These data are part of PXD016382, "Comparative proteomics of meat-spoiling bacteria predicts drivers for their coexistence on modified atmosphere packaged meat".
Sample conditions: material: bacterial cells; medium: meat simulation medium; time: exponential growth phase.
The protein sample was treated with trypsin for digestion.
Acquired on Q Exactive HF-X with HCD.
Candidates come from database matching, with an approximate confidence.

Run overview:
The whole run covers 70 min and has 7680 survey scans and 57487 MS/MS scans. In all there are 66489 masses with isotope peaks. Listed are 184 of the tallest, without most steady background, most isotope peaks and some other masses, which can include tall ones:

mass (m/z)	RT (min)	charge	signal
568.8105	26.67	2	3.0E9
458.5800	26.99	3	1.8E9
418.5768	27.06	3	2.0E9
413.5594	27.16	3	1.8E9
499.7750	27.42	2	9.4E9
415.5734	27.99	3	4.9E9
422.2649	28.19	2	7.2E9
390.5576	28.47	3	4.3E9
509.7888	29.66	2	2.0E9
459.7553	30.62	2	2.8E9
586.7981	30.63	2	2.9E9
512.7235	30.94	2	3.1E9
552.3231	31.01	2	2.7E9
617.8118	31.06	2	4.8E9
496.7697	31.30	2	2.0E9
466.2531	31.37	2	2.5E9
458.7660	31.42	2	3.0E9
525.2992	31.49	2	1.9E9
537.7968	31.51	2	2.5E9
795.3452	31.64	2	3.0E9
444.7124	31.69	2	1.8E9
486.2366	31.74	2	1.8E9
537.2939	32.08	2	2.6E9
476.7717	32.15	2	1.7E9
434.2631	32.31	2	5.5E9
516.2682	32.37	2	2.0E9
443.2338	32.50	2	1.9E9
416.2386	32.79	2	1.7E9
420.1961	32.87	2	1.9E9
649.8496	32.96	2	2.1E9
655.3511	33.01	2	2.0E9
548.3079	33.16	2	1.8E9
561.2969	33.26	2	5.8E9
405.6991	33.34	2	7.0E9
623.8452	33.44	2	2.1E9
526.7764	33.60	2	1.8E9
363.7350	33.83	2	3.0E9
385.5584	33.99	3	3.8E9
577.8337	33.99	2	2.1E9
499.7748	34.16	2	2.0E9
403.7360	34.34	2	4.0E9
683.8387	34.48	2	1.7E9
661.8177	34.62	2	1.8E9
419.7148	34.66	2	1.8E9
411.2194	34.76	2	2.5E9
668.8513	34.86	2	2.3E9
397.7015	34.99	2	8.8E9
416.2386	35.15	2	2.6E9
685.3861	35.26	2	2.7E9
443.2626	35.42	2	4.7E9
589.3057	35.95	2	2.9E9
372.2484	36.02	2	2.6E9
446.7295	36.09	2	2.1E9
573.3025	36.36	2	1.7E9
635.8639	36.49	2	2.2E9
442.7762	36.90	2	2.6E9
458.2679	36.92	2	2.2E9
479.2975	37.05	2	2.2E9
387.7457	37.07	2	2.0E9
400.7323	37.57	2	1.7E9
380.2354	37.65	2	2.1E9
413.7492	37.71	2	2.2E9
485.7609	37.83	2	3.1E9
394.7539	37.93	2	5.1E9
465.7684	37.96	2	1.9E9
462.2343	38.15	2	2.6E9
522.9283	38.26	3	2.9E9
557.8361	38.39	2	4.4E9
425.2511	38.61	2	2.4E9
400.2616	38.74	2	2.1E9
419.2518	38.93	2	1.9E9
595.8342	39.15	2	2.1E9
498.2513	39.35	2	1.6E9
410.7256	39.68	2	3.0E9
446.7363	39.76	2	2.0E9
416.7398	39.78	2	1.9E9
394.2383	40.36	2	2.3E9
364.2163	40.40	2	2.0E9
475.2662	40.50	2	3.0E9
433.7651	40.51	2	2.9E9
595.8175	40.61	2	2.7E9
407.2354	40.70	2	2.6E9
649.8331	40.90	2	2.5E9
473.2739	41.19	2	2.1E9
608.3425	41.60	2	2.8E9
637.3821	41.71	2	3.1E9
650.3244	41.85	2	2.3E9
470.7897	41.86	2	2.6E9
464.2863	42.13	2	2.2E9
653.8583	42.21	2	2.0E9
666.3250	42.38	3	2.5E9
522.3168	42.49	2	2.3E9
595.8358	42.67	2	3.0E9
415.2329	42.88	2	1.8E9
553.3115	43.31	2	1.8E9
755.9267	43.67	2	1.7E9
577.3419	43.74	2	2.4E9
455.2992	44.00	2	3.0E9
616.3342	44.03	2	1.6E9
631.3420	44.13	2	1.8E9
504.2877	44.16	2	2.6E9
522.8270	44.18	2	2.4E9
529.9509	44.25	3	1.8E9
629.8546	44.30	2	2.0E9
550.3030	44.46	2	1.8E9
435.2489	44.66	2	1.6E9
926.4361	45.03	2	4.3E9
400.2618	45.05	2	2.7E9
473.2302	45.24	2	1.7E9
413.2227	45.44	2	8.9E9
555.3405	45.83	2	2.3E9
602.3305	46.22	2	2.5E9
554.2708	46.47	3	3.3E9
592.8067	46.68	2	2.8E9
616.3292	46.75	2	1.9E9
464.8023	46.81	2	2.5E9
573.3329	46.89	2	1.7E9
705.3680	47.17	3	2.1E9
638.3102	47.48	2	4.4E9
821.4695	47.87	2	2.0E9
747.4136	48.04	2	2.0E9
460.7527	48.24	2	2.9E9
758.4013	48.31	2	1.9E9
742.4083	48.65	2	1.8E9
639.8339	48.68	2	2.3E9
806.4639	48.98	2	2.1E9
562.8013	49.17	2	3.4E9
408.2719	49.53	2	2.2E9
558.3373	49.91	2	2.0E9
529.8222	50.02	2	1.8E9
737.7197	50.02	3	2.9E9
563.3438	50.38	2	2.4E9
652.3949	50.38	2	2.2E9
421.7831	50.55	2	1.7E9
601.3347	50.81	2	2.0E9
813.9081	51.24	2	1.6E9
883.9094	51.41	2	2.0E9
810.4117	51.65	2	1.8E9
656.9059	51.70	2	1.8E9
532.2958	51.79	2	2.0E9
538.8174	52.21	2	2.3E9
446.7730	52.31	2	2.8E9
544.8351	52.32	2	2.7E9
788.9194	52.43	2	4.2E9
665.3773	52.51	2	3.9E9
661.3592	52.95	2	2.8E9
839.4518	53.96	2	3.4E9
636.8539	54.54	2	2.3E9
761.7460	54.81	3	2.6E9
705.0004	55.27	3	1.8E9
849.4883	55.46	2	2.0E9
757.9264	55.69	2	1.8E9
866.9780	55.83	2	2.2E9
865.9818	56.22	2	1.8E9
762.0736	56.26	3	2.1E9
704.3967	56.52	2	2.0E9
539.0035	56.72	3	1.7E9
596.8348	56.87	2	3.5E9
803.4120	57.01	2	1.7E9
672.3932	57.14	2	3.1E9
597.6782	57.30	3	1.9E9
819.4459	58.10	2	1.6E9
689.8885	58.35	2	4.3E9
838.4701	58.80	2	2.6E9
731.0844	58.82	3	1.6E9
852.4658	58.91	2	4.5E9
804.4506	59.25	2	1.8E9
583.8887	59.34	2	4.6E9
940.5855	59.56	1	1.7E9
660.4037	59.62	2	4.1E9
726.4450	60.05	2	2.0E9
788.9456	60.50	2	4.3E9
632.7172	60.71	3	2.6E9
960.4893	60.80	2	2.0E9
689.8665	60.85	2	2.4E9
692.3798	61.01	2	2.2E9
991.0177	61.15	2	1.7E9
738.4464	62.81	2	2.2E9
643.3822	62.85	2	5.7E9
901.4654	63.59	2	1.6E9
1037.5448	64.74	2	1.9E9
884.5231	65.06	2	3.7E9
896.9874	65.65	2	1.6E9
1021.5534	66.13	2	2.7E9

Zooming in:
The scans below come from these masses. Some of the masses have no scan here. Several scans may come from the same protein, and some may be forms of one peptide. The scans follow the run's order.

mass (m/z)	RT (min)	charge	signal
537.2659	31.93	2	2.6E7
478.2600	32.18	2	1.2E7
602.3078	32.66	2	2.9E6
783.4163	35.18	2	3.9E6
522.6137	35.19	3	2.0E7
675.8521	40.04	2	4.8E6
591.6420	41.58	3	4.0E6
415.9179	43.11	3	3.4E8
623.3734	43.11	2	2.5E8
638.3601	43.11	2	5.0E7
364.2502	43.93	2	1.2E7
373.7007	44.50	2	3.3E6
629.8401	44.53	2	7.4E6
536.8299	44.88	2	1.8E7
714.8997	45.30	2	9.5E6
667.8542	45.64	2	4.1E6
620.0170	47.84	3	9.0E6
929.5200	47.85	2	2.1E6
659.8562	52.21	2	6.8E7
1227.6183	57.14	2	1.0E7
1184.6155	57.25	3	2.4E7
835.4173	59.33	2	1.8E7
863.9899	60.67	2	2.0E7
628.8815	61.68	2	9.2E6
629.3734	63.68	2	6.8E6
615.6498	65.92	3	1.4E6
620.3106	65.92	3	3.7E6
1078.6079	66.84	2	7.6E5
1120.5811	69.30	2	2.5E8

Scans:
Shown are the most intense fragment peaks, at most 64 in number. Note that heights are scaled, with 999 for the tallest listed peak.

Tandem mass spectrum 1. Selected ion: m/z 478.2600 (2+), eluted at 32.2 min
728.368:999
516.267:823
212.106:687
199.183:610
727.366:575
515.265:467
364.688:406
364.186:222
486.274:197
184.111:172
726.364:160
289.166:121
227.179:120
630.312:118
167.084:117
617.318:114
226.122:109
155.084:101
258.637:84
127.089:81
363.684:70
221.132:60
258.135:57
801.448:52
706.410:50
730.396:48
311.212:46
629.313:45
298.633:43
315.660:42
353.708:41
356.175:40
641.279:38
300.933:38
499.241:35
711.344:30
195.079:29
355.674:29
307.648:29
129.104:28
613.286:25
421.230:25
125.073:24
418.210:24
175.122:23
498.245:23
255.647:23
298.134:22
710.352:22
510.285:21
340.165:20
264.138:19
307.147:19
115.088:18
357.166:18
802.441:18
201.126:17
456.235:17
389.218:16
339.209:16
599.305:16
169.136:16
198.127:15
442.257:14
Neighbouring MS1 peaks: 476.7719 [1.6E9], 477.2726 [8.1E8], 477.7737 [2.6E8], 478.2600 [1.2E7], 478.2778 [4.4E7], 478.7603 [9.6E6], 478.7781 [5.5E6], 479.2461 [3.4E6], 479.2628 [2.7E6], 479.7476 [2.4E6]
Peak identities:
y4: 389.218
y5: 486.274
y6: 617.318
y7: 730.396
y8: 801.448
b2: 155.084
b3: 226.122
b4: 339.209
y1-H2O: 129.104
a2: 127.089
a3: 198.127
a4: 311.212
Peptide call: GPAIMPGGQK [strong]
From: 6-phosphogluconate dehydrogenase, decarboxylating (gndA, A0A1D2LDY5)

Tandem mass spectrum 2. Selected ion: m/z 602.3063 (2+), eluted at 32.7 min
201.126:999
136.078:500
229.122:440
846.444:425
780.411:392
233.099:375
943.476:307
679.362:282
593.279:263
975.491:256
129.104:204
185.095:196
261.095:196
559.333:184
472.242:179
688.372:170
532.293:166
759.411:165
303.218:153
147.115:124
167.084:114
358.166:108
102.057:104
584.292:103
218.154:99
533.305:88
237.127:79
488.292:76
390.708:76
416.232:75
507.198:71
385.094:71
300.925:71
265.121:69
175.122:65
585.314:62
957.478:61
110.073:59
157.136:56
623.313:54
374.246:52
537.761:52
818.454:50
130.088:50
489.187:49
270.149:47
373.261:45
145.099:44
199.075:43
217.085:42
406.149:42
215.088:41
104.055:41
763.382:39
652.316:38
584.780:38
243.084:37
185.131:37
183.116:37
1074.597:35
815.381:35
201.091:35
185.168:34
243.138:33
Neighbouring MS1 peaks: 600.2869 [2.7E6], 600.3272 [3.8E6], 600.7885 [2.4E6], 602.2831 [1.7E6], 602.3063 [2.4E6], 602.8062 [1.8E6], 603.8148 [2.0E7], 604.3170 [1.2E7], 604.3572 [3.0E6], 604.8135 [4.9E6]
Peak identities:
y1: 147.115
y2: 218.154
y4: 374.246
y5: 488.292
y6: 559.333
y7: 688.372
y8: 759.411
y9: 846.444
y10: 975.491
b2: 229.122
b3: 358.166
y1-H2O: 129.104
y1-NH3: 130.088
y10-H2O: 957.478
a2: 201.126
imm E: 102.057
Peptide call: DLESAEANGVAK [very strong]
From: Gamma-glutamyl phosphate reductase (proA, A0A2X0QBY5)

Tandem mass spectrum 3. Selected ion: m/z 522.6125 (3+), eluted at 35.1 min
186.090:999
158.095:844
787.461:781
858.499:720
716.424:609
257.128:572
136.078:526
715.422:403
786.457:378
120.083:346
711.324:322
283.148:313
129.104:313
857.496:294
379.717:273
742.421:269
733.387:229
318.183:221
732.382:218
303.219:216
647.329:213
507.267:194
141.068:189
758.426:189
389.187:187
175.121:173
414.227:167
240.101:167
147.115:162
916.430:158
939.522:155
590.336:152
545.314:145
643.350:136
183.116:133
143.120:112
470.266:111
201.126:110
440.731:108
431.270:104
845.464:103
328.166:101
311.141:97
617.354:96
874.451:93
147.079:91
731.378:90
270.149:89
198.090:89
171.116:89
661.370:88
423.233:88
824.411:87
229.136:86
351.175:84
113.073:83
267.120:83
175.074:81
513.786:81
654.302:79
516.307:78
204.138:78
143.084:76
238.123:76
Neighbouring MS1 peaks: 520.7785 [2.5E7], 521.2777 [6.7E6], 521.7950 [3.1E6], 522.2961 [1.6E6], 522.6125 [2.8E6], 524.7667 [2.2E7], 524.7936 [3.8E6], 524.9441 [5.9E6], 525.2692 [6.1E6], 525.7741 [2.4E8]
Peak identities:
y1: 147.115
y2: 204.138
y3: 351.175
y5: 507.267
y6: 654.302
y7: 711.324
y8: 824.411
b6: 643.350
b7: 742.421
y1-H2O: 129.104
y7-CH4SO: 647.329
y14-NH3^2: 731.378
Peptide call: SKQEIGVIGM[Oxidation]GVM[Oxidation]GK [strong]
From: 6-phosphogluconate dehydrogenase, decarboxylating (gndA, A0A1D2LDY5)
Probably mixed in: NAAAGLNIGGGK, 2+, precursor 521.79. Ions: b2 186.090, b3 257.128, y4 318.183, b4 328.166, y5 431.270, y6 545.314, y8 715.422, y9 786.457, y10 857.496

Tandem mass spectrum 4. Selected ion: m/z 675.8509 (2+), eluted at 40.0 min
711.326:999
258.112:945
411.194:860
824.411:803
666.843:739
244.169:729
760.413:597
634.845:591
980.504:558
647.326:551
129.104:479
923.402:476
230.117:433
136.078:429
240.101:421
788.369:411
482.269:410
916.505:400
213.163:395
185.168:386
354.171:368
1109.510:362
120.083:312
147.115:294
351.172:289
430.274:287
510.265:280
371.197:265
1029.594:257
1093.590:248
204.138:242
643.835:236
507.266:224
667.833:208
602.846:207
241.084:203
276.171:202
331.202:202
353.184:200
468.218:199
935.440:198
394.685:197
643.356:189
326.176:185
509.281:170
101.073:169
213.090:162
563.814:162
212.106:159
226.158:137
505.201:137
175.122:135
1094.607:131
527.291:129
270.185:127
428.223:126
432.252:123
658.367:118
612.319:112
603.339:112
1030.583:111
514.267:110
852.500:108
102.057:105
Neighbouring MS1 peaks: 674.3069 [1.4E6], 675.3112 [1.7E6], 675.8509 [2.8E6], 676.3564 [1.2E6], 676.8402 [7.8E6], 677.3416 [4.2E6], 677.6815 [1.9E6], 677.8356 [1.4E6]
Relative to scan 3, this peptide measures about 215.13 Da lighter. Shared peaks include that scan's y1, y2, y3, y5, y7 and y8. Shifted by that mass: scan 3's b6 to 428.223 (b4 here), b7 to 527.291 (b5 here).
Peak identities:
y1: 147.115
y2: 204.138
y3: 351.172
y5: 507.266
y7: 711.326
y8: 824.411
y10: 980.504
y11: 1093.590
b2: 258.112
b3: 371.197
b4: 428.223
b5: 527.291
y1-H2O: 129.104
y7-CH4SO: 647.326
y8-CH4SO: 760.413
y10-CH4SO: 916.505
y11-CH4SO: 1029.594
b2-H2O: 240.101
b2-NH3: 241.084
b3-H2O: 353.184
b3-NH3: 354.171
b4-NH3: 411.194
b5-H2O: 509.281
b5-NH3: 510.265
a1: 101.073
a2: 230.117
p-H2O^2: 666.843
internal VI-CO: 185.168
internal VI: 213.163
internal IGV: 270.185
imm E: 102.057
Peptide call: QEIGVIGM[Oxidation]GVM[Oxidation]GK [very strong]
From: 6-phosphogluconate dehydrogenase, decarboxylating (gndA, A0A1D2LDY5)
Probably mixed in: ERLDYMDVSPK, 2+, precursor 676.84. Ions: y2 244.169, y3 331.202, y4 430.274, b4 514.267, b7 923.402, b9 1109.510

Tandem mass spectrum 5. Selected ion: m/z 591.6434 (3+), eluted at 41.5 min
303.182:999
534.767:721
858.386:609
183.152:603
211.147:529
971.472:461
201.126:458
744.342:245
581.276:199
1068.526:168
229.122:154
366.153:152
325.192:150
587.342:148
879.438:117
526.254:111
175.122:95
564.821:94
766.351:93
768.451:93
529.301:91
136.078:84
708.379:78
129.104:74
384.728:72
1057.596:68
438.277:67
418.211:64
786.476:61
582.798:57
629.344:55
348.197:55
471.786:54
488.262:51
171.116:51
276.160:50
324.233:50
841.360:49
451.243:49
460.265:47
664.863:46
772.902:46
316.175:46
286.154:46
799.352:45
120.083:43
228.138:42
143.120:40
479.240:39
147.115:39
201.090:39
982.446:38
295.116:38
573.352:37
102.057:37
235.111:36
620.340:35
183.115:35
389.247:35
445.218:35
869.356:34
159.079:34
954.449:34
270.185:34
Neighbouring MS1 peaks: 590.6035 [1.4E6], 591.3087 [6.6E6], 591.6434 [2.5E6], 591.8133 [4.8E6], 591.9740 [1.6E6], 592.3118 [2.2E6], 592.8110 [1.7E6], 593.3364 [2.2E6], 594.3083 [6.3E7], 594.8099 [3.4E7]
Peak identities:
y1: 175.122
y5: 587.342
y7: 786.476
y9^2: 471.786
y10: 1057.596
y10^2: 529.301
y11^2: 564.821
y12^2: 629.344
y13^2: 664.863
y14^2: 708.379
y15^2: 772.902
b2: 229.122
y12-H2O^2: 620.340
a2: 201.126
imm E: 102.057
Peptide call: DLESAEAN[Deamidated]GVAKPMLAR [very strong]
From: Gamma-glutamyl phosphate reductase (proA, A0A2X0QBY5)

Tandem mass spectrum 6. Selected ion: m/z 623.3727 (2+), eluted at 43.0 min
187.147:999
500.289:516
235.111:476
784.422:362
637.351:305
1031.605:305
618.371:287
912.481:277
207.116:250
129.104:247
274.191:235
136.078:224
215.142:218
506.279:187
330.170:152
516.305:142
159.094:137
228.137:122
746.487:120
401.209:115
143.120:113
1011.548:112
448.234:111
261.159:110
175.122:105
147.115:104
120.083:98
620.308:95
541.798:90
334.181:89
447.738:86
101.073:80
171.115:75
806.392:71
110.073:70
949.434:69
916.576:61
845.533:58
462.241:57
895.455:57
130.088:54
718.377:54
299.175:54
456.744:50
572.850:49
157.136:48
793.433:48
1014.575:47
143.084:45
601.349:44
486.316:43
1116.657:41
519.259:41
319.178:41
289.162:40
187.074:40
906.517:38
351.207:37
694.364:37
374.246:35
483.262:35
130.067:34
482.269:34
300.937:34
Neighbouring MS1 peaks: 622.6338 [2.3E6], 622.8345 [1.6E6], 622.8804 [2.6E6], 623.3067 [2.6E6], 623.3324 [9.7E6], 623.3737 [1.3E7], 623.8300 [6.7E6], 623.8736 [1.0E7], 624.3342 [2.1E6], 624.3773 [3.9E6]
Peak identities:
y1: 147.115
y2: 261.159
y3: 374.246
y5: 618.371
y7: 845.533
y8: 916.576
y9: 1031.605
y9^2: 516.305
y10^2: 572.850
b2: 215.142
b3: 330.170
b4: 401.209
y1-H2O: 129.104
y1-NH3: 130.088
y5-NH3: 601.349
y9-NH3: 1014.575
b5-H2O: 482.269
a2: 187.147
internal KPFL: 486.316
imm F: 120.083
Peptide call: TIDAVKPFLNK [very strong]
From: 6-phosphogluconate dehydrogenase, decarboxylating (gndA, A0A1D2LDY5)

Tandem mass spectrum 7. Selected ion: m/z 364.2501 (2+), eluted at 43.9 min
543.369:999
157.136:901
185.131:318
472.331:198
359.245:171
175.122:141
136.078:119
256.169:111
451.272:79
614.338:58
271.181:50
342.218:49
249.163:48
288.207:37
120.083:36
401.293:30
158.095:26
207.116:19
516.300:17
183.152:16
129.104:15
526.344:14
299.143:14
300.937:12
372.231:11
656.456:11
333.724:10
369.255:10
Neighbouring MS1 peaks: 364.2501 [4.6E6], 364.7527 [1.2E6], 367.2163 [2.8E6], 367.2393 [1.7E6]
Peak identities:
y1: 175.122
y2: 288.207
y3: 359.245
y4: 472.331
y5: 543.369
y6: 656.456
b2: 185.131
b3: 256.169
b4: 369.255
y1-NH3: 158.095
y2-NH3: 271.181
y3-NH3: 342.218
y5-NH3: 526.344
a2: 157.136
Peptide call: AIAIALR [strong]
From: Gamma-glutamyl phosphate reductase (proA, A0A2X0QBY5)

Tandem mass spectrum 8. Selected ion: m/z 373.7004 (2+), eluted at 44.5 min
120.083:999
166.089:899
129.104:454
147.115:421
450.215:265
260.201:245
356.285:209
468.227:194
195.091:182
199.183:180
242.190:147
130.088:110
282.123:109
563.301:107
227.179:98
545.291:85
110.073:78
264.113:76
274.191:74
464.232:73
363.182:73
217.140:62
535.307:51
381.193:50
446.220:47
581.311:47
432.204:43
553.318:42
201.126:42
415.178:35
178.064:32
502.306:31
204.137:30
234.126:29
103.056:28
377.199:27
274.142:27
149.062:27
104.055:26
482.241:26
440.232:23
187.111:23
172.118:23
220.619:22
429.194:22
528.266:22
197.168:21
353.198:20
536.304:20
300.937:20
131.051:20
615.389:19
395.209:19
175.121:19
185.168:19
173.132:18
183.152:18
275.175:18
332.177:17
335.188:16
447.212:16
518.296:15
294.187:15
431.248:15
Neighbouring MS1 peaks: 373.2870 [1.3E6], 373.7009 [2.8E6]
Peak identities:
y1: 166.089
b2: 195.091
b3: 282.123
b4: 381.193
b5: 468.227
b6: 581.311
b3-H2O: 264.113
b4-H2O: 363.182
b5-H2O: 450.215
b6-H2O: 563.301
a4: 353.198
a5: 440.232
a6: 553.318
internal SI-CO: 173.132
internal SV: 187.111
internal SI: 201.126
internal SVS: 274.142
imm H: 110.073
imm F: 120.083
Peptide call: GHSVSIF [strong]
From: 6-phosphogluconate dehydrogenase, decarboxylating (gndA, A0A1D2LDY5)

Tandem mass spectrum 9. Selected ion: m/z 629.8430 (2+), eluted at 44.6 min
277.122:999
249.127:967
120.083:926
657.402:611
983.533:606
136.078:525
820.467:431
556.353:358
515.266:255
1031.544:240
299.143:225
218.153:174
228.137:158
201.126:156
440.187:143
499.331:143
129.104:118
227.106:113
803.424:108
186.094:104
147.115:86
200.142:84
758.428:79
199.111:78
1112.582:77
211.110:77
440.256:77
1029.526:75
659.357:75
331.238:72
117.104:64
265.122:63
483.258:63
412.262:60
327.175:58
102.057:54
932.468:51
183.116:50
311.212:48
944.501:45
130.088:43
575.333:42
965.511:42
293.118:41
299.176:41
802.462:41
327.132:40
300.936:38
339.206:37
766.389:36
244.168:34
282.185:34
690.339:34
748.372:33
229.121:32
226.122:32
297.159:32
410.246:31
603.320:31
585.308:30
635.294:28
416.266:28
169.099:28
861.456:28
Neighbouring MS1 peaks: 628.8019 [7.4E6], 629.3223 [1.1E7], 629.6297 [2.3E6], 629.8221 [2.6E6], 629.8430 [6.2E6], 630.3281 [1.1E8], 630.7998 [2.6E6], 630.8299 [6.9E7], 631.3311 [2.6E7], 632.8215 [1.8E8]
Peak identities:
y4: 416.266
y6: 659.357
y7: 758.428
y8: 944.501
y9: 1031.544
b2: 228.137
b2-NH3: 211.110
b3-H2O: 297.159
a2: 200.142
imm E: 102.057
Peptide call: VQSWVNEAGLR [strong]
From: Gamma-glutamyl phosphate reductase (proA, A0A2X0QBY5)
Probably mixed in: EVPELDDELAK, 2+, precursor 629.32. Ions: y1 147.115, y2 218.153, b2 229.121, y3 331.238, y6 690.339, y7 803.424, y8 932.468, y9 1029.526

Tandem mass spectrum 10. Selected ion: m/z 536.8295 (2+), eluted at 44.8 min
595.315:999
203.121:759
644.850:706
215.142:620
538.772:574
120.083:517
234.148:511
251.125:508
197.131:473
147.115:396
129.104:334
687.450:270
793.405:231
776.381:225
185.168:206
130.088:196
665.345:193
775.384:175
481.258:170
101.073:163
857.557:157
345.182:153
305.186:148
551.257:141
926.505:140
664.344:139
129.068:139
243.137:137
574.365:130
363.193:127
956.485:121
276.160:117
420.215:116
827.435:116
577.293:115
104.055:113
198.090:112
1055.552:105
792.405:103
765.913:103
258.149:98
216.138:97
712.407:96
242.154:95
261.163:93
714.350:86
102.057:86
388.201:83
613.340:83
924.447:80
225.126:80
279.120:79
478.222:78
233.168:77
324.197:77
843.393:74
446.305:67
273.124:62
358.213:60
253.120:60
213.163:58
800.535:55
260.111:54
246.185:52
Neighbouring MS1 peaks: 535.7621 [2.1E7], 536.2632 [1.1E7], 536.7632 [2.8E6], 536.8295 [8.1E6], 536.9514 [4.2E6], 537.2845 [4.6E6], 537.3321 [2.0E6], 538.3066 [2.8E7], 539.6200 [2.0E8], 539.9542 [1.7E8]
Peak identities:
y1: 147.115
y2: 246.185
y4: 446.305
y5: 574.365
y6: 687.450
y7: 800.535
y8: 857.557
b4: 273.124
y1-H2O: 129.104
y1-NH3: 130.088
b3-H2O: 198.090
imm Q: 101.073
Peptide call: GSAGLIQTVVK [strong]
From: Gamma-glutamyl phosphate reductase (proA, A0A2X0QBY5)
Probably mixed in: FMQLMDSAK, 2+, precursor 535.76. Ions: b2 279.120, y3 305.186, y4 420.215, y5 551.257, y6 664.344, y7 792.405

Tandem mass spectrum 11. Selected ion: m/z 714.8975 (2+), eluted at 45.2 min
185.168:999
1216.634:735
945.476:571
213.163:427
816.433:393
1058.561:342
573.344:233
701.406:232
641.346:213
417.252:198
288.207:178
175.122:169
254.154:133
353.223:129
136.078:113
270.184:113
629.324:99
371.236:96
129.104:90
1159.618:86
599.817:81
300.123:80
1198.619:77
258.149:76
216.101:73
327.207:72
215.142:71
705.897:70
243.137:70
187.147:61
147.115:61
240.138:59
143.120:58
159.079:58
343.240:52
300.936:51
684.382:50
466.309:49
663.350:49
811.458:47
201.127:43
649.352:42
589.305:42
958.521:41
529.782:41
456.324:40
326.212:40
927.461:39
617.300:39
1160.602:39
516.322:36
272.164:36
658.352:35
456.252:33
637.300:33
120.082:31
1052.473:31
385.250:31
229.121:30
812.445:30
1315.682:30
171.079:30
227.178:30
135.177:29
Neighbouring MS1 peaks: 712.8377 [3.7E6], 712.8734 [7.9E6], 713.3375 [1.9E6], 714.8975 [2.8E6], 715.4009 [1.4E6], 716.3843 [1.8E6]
Peak identities:
y1: 175.122
y2: 288.207
y3: 417.252
y4: 516.322
y5: 573.344
y6: 701.406
y7: 816.433
y8: 945.476
y9: 1058.561
y9^2: 529.782
y10: 1159.618
y11: 1216.634
y12^2: 658.352
b2: 213.163
b3: 270.184
b4: 371.236
y6-NH3: 684.382
y8-H2O: 927.461
y11-H2O: 1198.619
y11-H2O^2: 599.817
y12-H2O^2: 649.352
b4-H2O: 353.223
b5-H2O: 466.309
a2: 185.168
a4: 343.240
p-H2O^2: 705.897
internal GT: 159.079
internal TL-CO: 187.147
internal VE-CO: 201.127
internal TL: 215.142
internal VE: 229.121
internal VGT-H2O: 240.138
internal LE: 243.137
internal GTL-H2O: 254.154
internal VGT: 258.149
internal GTL: 272.164
Peptide call: LVGTLEDQGVEIR [very strong]
From: Gamma-glutamyl phosphate reductase (proA, A0A2X0QBY5)

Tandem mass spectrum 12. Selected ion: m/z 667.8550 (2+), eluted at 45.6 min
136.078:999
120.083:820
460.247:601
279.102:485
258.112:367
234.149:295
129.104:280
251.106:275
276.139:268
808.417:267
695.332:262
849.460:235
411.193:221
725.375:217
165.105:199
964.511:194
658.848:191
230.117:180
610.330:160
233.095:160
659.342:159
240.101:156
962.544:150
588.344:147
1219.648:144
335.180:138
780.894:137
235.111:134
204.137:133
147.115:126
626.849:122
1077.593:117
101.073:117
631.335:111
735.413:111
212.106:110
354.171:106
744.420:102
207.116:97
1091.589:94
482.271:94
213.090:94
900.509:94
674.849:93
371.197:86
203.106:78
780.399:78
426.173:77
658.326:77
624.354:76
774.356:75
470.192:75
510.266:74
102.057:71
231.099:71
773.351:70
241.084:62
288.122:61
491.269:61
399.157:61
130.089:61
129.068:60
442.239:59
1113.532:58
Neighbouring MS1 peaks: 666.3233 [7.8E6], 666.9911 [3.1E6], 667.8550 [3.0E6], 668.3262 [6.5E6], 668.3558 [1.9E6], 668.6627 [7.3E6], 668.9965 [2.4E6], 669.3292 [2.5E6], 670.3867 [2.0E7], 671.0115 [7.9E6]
Compared with scan 4, the neutral mass is about 15.99 Da lighter. Recurring here: scan 4's b2, b3, y1 and y2. Moved by the same mass: that scan's y3 to 335.180, y5 to 491.269, y7 to 695.332, y8 to 808.417, y10 to 964.511.
Peak identities:
y1: 147.115
y2: 204.137
y3: 335.180
y5: 491.269
y7: 695.332
y8: 808.417
y10: 964.511
y11: 1077.593
b2: 258.112
b3: 371.197
y1-H2O: 129.104
y1-NH3: 130.089
y7-CH4SO: 631.335
y8-CH4SO: 744.420
y10-CH4SO: 900.509
b2-H2O: 240.101
b2-NH3: 241.084
b3-NH3: 354.171
b4-NH3: 411.193
b5-NH3: 510.266
a1: 101.073
a2: 230.117
p-H2O^2: 658.848
p-NH3^2: 659.342
imm E: 102.057
Peptide call: QEIGVIGM[Oxidation]GVMGK [very strong]
From: 6-phosphogluconate dehydrogenase, decarboxylating (gndA, A0A1D2LDY5)
Probably mixed in: YDFQTEGAEINFKPESK, 3+, precursor 668.33. Ions: y2 234.149, b2 279.102, b3 426.173, y4 460.247, y5 588.344, y6 735.413, y7 849.460, y8 962.544, y9 1091.589, y11 1219.648

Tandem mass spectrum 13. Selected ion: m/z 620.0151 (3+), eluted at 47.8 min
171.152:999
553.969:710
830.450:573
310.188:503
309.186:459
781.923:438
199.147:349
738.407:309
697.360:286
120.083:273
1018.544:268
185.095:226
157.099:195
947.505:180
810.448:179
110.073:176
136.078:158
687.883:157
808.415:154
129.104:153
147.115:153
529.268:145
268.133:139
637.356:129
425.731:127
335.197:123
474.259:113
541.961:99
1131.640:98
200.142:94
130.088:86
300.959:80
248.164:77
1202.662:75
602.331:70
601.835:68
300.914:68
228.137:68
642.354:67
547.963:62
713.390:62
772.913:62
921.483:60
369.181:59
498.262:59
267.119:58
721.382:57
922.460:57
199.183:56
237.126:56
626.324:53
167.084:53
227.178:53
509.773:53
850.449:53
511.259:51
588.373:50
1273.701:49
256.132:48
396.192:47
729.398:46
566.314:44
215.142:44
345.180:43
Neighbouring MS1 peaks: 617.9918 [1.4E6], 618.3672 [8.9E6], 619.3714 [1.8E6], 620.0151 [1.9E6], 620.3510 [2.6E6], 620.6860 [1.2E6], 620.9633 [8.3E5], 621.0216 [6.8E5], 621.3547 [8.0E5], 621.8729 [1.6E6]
Peak identities:
y1: 147.115
y2: 248.164
y3: 335.197
y4: 498.262
y5: 626.324
y6: 697.360
y7: 810.448
y8: 947.505
y8^2: 474.259
y9: 1018.544
y9^2: 509.773
y10: 1131.640
y10^2: 566.314
y11: 1202.662
y11^2: 601.835
y12: 1273.701
y12^2: 637.356
y13^2: 687.883
y14^2: 738.407
y15^2: 781.923
y16^2: 830.450
y16^3: 553.969
b2: 199.147
y1-H2O: 129.104
y1-NH3: 130.088
y14-H2O^2: 729.398
y15-H2O^2: 772.913
a2: 171.152
internal PS-CO: 157.099
internal PS-H2O: 167.084
internal PS: 185.095
internal TTAA: 345.180
internal PSTTAA: 529.268
imm H: 110.073
imm Y: 136.078
Peptide call: VVPSTTAAIAHIAQYSTK [very strong]
From: Gamma-glutamyl phosphate reductase (proA, A0A2X0QBY5)

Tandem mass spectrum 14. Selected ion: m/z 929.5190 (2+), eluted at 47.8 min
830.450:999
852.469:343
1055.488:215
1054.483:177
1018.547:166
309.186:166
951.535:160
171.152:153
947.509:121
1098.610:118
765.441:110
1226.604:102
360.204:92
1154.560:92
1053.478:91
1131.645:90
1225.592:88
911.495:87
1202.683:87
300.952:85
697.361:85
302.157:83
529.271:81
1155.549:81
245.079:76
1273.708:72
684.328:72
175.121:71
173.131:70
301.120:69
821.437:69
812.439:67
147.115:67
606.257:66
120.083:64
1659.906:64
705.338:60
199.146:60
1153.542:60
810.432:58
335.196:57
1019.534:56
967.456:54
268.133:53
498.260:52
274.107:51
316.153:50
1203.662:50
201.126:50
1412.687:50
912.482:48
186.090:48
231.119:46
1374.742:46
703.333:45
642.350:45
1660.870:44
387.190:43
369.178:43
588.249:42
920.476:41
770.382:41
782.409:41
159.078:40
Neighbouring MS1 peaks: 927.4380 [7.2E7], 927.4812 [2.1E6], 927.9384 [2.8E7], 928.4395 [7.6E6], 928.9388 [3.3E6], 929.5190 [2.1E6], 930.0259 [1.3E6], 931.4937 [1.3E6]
The same neutral mass as scan 13, in a different charge state and at about the same time. Recurring here: scan 13's y1, y3, y4, y6, y8, y9, y12 and y16^2.
Peak identities:
y1: 147.115
y3: 335.196
y4: 498.260
y6: 697.361
y8: 947.509
y9: 1018.547
y12: 1273.708
y13: 1374.742
y16: 1659.906
y16^2: 830.450
b2: 199.146
y16-H2O^2: 821.437
a2: 171.152
internal PSTT: 387.190
internal PSTTAA: 529.271
Peptide call: VVPSTTAAIAHIAQYSTK [very strong]
From: Gamma-glutamyl phosphate reductase (proA, A0A2X0QBY5)

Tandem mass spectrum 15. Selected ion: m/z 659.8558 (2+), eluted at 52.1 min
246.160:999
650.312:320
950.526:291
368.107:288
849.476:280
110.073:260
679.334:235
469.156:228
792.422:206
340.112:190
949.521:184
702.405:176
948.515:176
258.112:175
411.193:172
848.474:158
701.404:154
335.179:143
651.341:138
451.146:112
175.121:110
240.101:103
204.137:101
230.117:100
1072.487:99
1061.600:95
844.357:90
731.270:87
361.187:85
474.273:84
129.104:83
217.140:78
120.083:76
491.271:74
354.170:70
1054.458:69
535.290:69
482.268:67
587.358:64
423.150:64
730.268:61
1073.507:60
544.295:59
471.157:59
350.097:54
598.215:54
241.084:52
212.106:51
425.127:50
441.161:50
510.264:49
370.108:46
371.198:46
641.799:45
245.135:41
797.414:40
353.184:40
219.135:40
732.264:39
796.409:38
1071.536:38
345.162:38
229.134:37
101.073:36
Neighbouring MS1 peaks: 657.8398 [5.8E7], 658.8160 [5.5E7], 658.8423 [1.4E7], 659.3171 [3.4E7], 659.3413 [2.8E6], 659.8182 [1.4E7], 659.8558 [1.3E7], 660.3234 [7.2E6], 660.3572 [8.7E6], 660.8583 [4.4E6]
Relative to scan 12, this peptide measures about 16.00 Da lighter. The peaks in common include that scan's b2, b3, y2, y3 and y5. Moved by the same mass: that scan's y7 to 679.334, y8 to 792.422, y10 to 948.515, y11 to 1061.600.
Peak identities:
y2: 204.137
y3: 335.179
y5: 491.271
y7: 679.334
y8: 792.422
y10: 948.515
y11: 1061.600
b2: 258.112
b3: 371.198
y1-H2O: 129.104
b2-H2O: 240.101
b2-NH3: 241.084
b3-H2O: 353.184
b3-NH3: 354.170
b4-NH3: 411.193
b5-NH3: 510.264
a1: 101.073
a2: 230.117
p-NH3^2: 651.341
internal GMGV: 345.162
y10 iso1: 949.521
Peptide call: QEIGVIGMGVMGK [very strong]
From: 6-phosphogluconate dehydrogenase, decarboxylating (gndA, A0A1D2LDY5)

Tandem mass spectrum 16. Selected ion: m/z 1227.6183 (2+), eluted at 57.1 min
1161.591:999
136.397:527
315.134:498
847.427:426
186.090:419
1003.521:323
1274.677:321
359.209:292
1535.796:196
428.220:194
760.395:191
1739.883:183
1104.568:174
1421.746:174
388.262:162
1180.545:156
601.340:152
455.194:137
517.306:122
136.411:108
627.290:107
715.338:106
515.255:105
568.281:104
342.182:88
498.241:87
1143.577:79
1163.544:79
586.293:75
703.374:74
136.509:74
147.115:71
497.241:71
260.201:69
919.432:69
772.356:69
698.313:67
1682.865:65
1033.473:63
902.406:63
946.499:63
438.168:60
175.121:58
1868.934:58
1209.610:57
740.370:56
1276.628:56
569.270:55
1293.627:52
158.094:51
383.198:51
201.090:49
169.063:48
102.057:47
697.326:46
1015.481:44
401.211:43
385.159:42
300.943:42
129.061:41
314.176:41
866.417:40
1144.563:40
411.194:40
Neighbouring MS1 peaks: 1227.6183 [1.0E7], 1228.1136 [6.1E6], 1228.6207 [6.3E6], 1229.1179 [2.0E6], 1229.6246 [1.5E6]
Peak identities:
y1: 147.115
y2: 260.201
y4: 388.262
y5: 517.306
y7: 703.374
y8: 760.395
y9: 847.427
y10: 946.499
y11: 1003.521
y12: 1104.568
y13: 1161.591
y14: 1274.677
y15: 1421.746
y16: 1535.796
y17: 1682.865
y18: 1739.883
y19: 1868.934
b2: 186.090
b3: 315.134
b4: 428.220
b5: 515.255
b6: 586.293
b7: 715.338
b8: 772.356
b9: 919.432
b10: 1033.473
b11: 1180.545
b12: 1293.627
y13-H2O: 1143.577
y13-NH3: 1144.563
b2-NH3: 169.063
b4-NH3: 411.194
b5-H2O: 497.241
b6-H2O: 568.281
b6-NH3: 569.270
b7-H2O: 697.326
b7-NH3: 698.313
b9-NH3: 902.406
a2: 158.094
internal AE: 201.090
internal AEL: 314.176
internal AELS: 401.211
imm E: 102.057
Peptide call: NAELSAEGFNFIGTGVSGGEEGALK [strong]
From: 6-phosphogluconate dehydrogenase, decarboxylating (gndA, A0A1D2LDY5)

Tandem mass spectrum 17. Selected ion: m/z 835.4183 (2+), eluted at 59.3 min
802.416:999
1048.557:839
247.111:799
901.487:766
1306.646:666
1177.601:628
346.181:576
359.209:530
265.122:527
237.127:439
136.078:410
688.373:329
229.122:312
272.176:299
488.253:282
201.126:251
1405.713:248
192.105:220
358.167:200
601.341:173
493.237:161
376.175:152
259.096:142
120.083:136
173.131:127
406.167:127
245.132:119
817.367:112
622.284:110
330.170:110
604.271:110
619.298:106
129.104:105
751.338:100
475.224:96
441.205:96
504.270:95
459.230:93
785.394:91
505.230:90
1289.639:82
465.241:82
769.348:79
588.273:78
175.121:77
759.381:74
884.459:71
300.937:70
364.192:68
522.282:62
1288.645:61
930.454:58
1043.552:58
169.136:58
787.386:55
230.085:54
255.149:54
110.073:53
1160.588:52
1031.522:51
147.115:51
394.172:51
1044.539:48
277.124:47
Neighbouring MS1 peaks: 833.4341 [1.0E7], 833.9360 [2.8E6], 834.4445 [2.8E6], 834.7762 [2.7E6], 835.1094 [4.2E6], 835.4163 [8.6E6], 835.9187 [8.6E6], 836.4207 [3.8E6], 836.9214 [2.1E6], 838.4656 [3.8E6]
Peak identities:
y1: 175.121
y2: 272.176
y3: 359.209
y4: 488.253
y5: 601.341
y6: 688.373
y7: 802.416
y8: 901.487
y9: 1048.557
y10: 1177.601
y11: 1306.646
y12: 1405.713
b2: 265.122
b3: 364.192
b4: 493.237
b5: 622.284
b6: 769.348
y2-NH3: 255.149
y7-NH3: 785.394
y8-NH3: 884.459
y9-NH3: 1031.522
y11-H2O: 1288.645
b2-H2O: 247.111
b3-H2O: 346.181
b4-H2O: 475.224
b5-H2O: 604.271
b6-H2O: 751.338
a2: 237.127
a4: 465.241
internal TV-CO: 173.131
internal TV: 201.126
internal VE: 229.122
internal EE: 259.096
internal EF: 277.124
internal TVE: 330.170
internal VEE: 358.167
internal EEF: 406.167
imm F: 120.083
imm Y: 136.078
y11-H2O iso1: 1289.639
Peptide call: YTVEEFVNSLESPR [very strong]
From: 6-phosphogluconate dehydrogenase, decarboxylating (gndA, A0A1D2LDY5)

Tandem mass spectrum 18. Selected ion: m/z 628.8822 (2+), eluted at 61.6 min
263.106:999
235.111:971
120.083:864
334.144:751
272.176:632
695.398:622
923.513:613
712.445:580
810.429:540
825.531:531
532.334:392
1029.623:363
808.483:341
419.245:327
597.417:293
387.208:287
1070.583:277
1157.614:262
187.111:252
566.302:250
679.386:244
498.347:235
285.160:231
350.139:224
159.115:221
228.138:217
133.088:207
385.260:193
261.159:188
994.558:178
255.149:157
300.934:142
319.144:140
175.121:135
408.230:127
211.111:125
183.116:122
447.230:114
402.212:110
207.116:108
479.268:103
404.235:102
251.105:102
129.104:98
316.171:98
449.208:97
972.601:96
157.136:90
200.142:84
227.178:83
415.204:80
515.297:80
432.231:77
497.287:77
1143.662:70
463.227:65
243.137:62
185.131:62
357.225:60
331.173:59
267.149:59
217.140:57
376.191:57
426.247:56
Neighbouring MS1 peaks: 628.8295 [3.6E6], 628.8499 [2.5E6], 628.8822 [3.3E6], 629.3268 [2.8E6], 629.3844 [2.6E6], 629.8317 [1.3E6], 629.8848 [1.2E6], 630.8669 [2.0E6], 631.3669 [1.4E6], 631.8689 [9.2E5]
Peak identities:
y1: 175.121
y2: 272.176
y3: 385.260
y4: 498.347
y5: 597.417
y6: 712.445
y7: 825.531
y8: 972.601
y9: 1029.623
y10: 1143.662
b2: 228.138
b3: 285.160
b4: 432.231
y2-NH3: 255.149
b2-NH3: 211.111
b3-H2O: 267.149
b4-NH3: 415.204
a2: 200.142
a4: 404.235
internal NGF: 319.144
internal FID: 376.191
imm F: 120.083
Peptide call: LNGFIDVLIPR [very strong]
From: Gamma-glutamyl phosphate reductase (proA, A0A2X0QBY5)
Probably mixed in: DFAIMLSAFNK, 2+, precursor 628.83. Ions: y2 261.159, b2 263.106, b3 334.144, y3 408.230, b4 447.230, y4 479.268, y5 566.302, y6 679.386, y7 810.429, y8 923.513, y9 994.558

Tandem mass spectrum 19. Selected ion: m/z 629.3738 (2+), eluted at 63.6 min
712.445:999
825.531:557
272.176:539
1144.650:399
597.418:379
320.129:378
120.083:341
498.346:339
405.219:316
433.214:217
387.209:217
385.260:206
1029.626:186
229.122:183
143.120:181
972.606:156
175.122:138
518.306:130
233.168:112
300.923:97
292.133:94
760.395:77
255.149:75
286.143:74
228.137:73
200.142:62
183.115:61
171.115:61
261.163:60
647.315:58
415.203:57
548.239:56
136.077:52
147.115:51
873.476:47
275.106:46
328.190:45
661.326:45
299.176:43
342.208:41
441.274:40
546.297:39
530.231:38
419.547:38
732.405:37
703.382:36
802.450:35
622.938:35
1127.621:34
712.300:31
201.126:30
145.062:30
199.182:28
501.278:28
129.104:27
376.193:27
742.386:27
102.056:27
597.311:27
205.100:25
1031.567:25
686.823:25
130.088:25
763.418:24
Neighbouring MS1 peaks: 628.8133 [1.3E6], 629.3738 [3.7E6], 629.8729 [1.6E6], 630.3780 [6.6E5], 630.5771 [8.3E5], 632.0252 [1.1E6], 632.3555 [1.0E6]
Relative to scan 18, this peptide measures about 0.98 Da heavier. Recurring here: that scan's y2, y3, y4, y5, y6, y7, y8 and y9. Shifted by that mass: scan 18's b2 to 229.122, b3 to 286.143, b4 to 433.214, y10 to 1144.650.
Peak identities:
y1: 175.122
y2: 272.176
y3: 385.260
y4: 498.346
y5: 597.418
y6: 712.445
y7: 825.531
y8: 972.606
y9: 1029.626
y10: 1144.650
b2: 229.122
b3: 286.143
b4: 433.214
b5: 546.297
b6: 661.326
b7: 760.395
b8: 873.476
y2-NH3: 255.149
y10-NH3: 1127.621
b4-H2O: 415.203
b7-H2O: 742.386
a2: 201.126
a4: 405.219
a5: 518.306
a7: 732.405
internal GF: 205.100
internal FI-CO: 233.168
internal FI: 261.163
internal N[Deamidated]GF: 320.129
internal IDV: 328.190
internal FID: 376.193
internal IDVL: 441.274
imm F: 120.083
Peptide call: LN[Deamidated]GFIDVLIPR [very strong]
From: Gamma-glutamyl phosphate reductase (proA, A0A2X0QBY5)

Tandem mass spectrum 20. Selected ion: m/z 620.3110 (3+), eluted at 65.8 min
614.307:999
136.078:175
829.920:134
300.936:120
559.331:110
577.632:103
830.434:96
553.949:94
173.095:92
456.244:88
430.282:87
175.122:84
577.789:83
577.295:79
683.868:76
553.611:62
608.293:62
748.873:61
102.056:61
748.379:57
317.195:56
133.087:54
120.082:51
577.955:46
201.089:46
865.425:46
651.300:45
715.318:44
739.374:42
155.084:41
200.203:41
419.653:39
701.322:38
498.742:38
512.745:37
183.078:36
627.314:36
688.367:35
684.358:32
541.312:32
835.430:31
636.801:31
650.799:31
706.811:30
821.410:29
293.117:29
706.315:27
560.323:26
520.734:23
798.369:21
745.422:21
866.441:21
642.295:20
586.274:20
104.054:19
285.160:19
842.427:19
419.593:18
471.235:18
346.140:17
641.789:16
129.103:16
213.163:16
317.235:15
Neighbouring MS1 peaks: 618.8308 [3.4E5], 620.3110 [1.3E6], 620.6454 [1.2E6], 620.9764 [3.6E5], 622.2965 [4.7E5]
Peak identities: no assignments
Peptide call: unknown

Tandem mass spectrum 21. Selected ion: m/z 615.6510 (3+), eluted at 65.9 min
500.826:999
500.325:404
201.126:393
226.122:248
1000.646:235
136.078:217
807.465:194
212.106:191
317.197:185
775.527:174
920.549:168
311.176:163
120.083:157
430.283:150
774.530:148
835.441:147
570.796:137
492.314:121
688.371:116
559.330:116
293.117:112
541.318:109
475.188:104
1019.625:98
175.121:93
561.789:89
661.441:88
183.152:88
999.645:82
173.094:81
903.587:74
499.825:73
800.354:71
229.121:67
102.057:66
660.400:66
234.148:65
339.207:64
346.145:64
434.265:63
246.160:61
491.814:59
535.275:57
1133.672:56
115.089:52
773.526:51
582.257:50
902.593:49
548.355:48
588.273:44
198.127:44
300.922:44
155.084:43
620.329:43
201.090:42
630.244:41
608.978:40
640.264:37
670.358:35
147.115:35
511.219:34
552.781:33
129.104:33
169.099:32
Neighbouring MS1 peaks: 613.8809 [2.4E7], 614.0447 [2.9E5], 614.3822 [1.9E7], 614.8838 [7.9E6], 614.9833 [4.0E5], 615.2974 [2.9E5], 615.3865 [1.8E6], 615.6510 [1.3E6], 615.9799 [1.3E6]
Peak identities:
y1: 175.121
y2: 246.160
y3: 317.197
y4: 430.283
y5: 559.330
y6: 688.371
y7: 835.441
b2: 201.090
b5: 630.244
b7: 800.354
y5-H2O: 541.318
y6-H2O: 670.358
b3-H2O: 346.145
a1: 102.057
a2: 173.094
imm F: 120.083
imm Y: 136.078
Peptide call: EAYELVAPIFEEIAAR and an aluminium ion in place of three protons (+23.958 Da), position not fixed by the fragments [strong]
From: 6-phosphogluconate dehydrogenase, decarboxylating (gndA, A0A1D2LDY5)

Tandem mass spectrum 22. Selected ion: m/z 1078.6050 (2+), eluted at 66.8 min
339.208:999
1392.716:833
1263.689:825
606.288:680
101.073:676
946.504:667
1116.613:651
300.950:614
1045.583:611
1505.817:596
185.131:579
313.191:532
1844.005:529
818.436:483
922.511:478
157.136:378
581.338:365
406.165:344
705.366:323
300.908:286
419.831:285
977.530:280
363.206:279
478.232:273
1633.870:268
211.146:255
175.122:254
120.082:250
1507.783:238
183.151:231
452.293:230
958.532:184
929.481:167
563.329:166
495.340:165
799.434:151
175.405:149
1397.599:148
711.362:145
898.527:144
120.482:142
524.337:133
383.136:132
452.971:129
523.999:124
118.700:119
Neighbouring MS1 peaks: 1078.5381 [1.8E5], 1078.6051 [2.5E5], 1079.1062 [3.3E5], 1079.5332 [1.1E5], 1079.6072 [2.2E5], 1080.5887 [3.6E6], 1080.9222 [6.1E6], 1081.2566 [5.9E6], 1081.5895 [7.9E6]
Peak identities:
y1: 175.122
y3: 363.206
y4: 478.232
y5: 606.288
y6: 705.366
y7: 818.436
y8: 946.504
y9: 1045.583
y10: 1116.613
y11: 1263.689
y12: 1392.716
y13: 1505.817
y14: 1633.870
y16: 1844.005
y16^2: 922.511
b2: 185.131
b3: 313.191
y8-NH3: 929.481
y17-H2O^2: 977.530
a2: 157.136
internal PL-CO: 183.151
internal PL: 211.146
internal LQP: 339.208
internal LQPL: 452.293
internal PLQLE: 581.338
imm Q: 101.073
imm F: 120.082
Peptide call: ALQPLQLEFAVQLVQDTSR [very strong]
From: Gamma-glutamyl phosphate reductase (proA, A0A2X0QBY5)

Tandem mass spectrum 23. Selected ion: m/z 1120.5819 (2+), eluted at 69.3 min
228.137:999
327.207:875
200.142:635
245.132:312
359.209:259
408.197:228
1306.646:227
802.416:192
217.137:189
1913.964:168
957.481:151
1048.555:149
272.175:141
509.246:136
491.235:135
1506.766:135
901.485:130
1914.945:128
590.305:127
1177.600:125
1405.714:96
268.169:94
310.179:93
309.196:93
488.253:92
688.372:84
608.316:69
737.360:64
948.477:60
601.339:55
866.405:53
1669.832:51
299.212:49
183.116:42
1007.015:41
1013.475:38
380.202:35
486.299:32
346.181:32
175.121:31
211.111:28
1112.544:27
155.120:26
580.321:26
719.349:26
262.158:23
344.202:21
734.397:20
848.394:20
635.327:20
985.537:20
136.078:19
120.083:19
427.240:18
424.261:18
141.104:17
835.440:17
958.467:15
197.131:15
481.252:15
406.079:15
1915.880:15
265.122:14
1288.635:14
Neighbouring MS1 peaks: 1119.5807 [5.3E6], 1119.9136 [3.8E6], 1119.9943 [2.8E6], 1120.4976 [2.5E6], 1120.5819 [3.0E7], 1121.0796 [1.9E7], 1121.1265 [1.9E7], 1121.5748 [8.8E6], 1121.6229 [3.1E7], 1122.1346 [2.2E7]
Compared with scan 17, the neutral mass is about 570.33 Da heavier. Recurring here: that scan's y5, y6, y7, y8, y9, y10, y11 and y12. Shifted by that mass: that scan's b2 to 835.440 (b7 here).
Peak identities:
y1: 175.121
y2: 272.175
y3: 359.209
y4: 488.253
y5: 601.339
y6: 688.372
y7: 802.416
y8: 901.485
y9: 1048.555
y10: 1177.600
y11: 1306.646
y12: 1405.714
y13: 1506.766
y14: 1669.832
y16: 1913.964
y16^2: 957.481
y17^2: 1007.015
b2: 228.137
b3: 327.207
b4: 424.261
b6: 734.397
b7: 835.440
y11-H2O: 1288.635
y16-H2O^2: 948.477
b2-NH3: 211.111
b3-H2O: 309.196
b3-NH3: 310.179
a2: 200.142
a3: 299.212
internal VP: 197.131
internal PF-CO: 217.137
internal PF: 245.132
internal YT: 265.122
internal VPF: 344.202
internal PFY: 408.197
internal PFYT: 509.246
internal PFYTV: 608.316
internal PFYTVE: 737.360
imm F: 120.083
imm Y: 136.078
Peptide call: NLVPFYTVEEFVNSLESPR [very strong]
From: 6-phosphogluconate dehydrogenase, decarboxylating (gndA, A0A1D2LDY5)

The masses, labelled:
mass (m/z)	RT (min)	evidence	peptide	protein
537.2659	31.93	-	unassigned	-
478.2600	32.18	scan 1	GPAIMPGGQK	gndA
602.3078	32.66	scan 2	DLESAEANGVAK	proA
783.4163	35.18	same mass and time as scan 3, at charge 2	SKQEIGVIGM[Oxidation]GVM[Oxidation]GK	gndA
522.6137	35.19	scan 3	SKQEIGVIGM[Oxidation]GVM[Oxidation]GK	gndA
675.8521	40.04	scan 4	QEIGVIGM[Oxidation]GVM[Oxidation]GK	gndA
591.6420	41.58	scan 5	DLESAEAN[Deamidated]GVAKPMLAR	proA
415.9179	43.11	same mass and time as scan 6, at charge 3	TIDAVKPFLNK	gndA
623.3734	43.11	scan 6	TIDAVKPFLNK	gndA
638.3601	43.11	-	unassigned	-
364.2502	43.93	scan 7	AIAIALR	proA
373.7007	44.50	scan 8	GHSVSIF	gndA
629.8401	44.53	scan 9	VQSWVNEAGLR	proA
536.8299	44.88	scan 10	GSAGLIQTVVK	proA
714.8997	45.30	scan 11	LVGTLEDQGVEIR	proA
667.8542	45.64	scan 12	QEIGVIGM[Oxidation]GVMGK	gndA
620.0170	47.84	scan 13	VVPSTTAAIAHIAQYSTK	proA
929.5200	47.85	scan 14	VVPSTTAAIAHIAQYSTK	proA
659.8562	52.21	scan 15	QEIGVIGMGVMGK	gndA
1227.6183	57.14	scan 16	NAELSAEGFNFIGTGVSGGEEGALK	gndA
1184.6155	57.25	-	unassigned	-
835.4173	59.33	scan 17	YTVEEFVNSLESPR	gndA
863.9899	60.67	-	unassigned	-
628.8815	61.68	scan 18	LNGFIDVLIPR	proA
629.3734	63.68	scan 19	LN[Deamidated]GFIDVLIPR	proA
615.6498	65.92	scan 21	EAYELVAPIFEEIAAR, carrying an aluminium ion in place of three protons (+23.958 Da) at an undetermined site	gndA
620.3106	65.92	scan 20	unassigned	-
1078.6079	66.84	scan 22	ALQPLQLEFAVQLVQDTSR	proA
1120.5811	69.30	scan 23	NLVPFYTVEEFVNSLESPR	gndA

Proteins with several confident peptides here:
- Scans 1, 3, 4, 6, 8, 12, 15, 16, 17, 21 and 23: 9 peptides of 6-phosphogluconate dehydrogenase, decarboxylating (gndA, A0A1D2LDY5). These scans cover residues 2-16, 26-32, 50-68, 83-93 and 112-162 of its 471 residues.
- Scans 2, 5, 7, 9, 10, 11, 13, 14, 18, 19 and 22: 9 peptides of Gamma-glutamyl phosphate reductase (proA, A0A2X0QBY5). These scans cover residues 33-39, 52-68, 97-107, 165-183, 192-213, 275-287 and 320-337 of its 415 residues.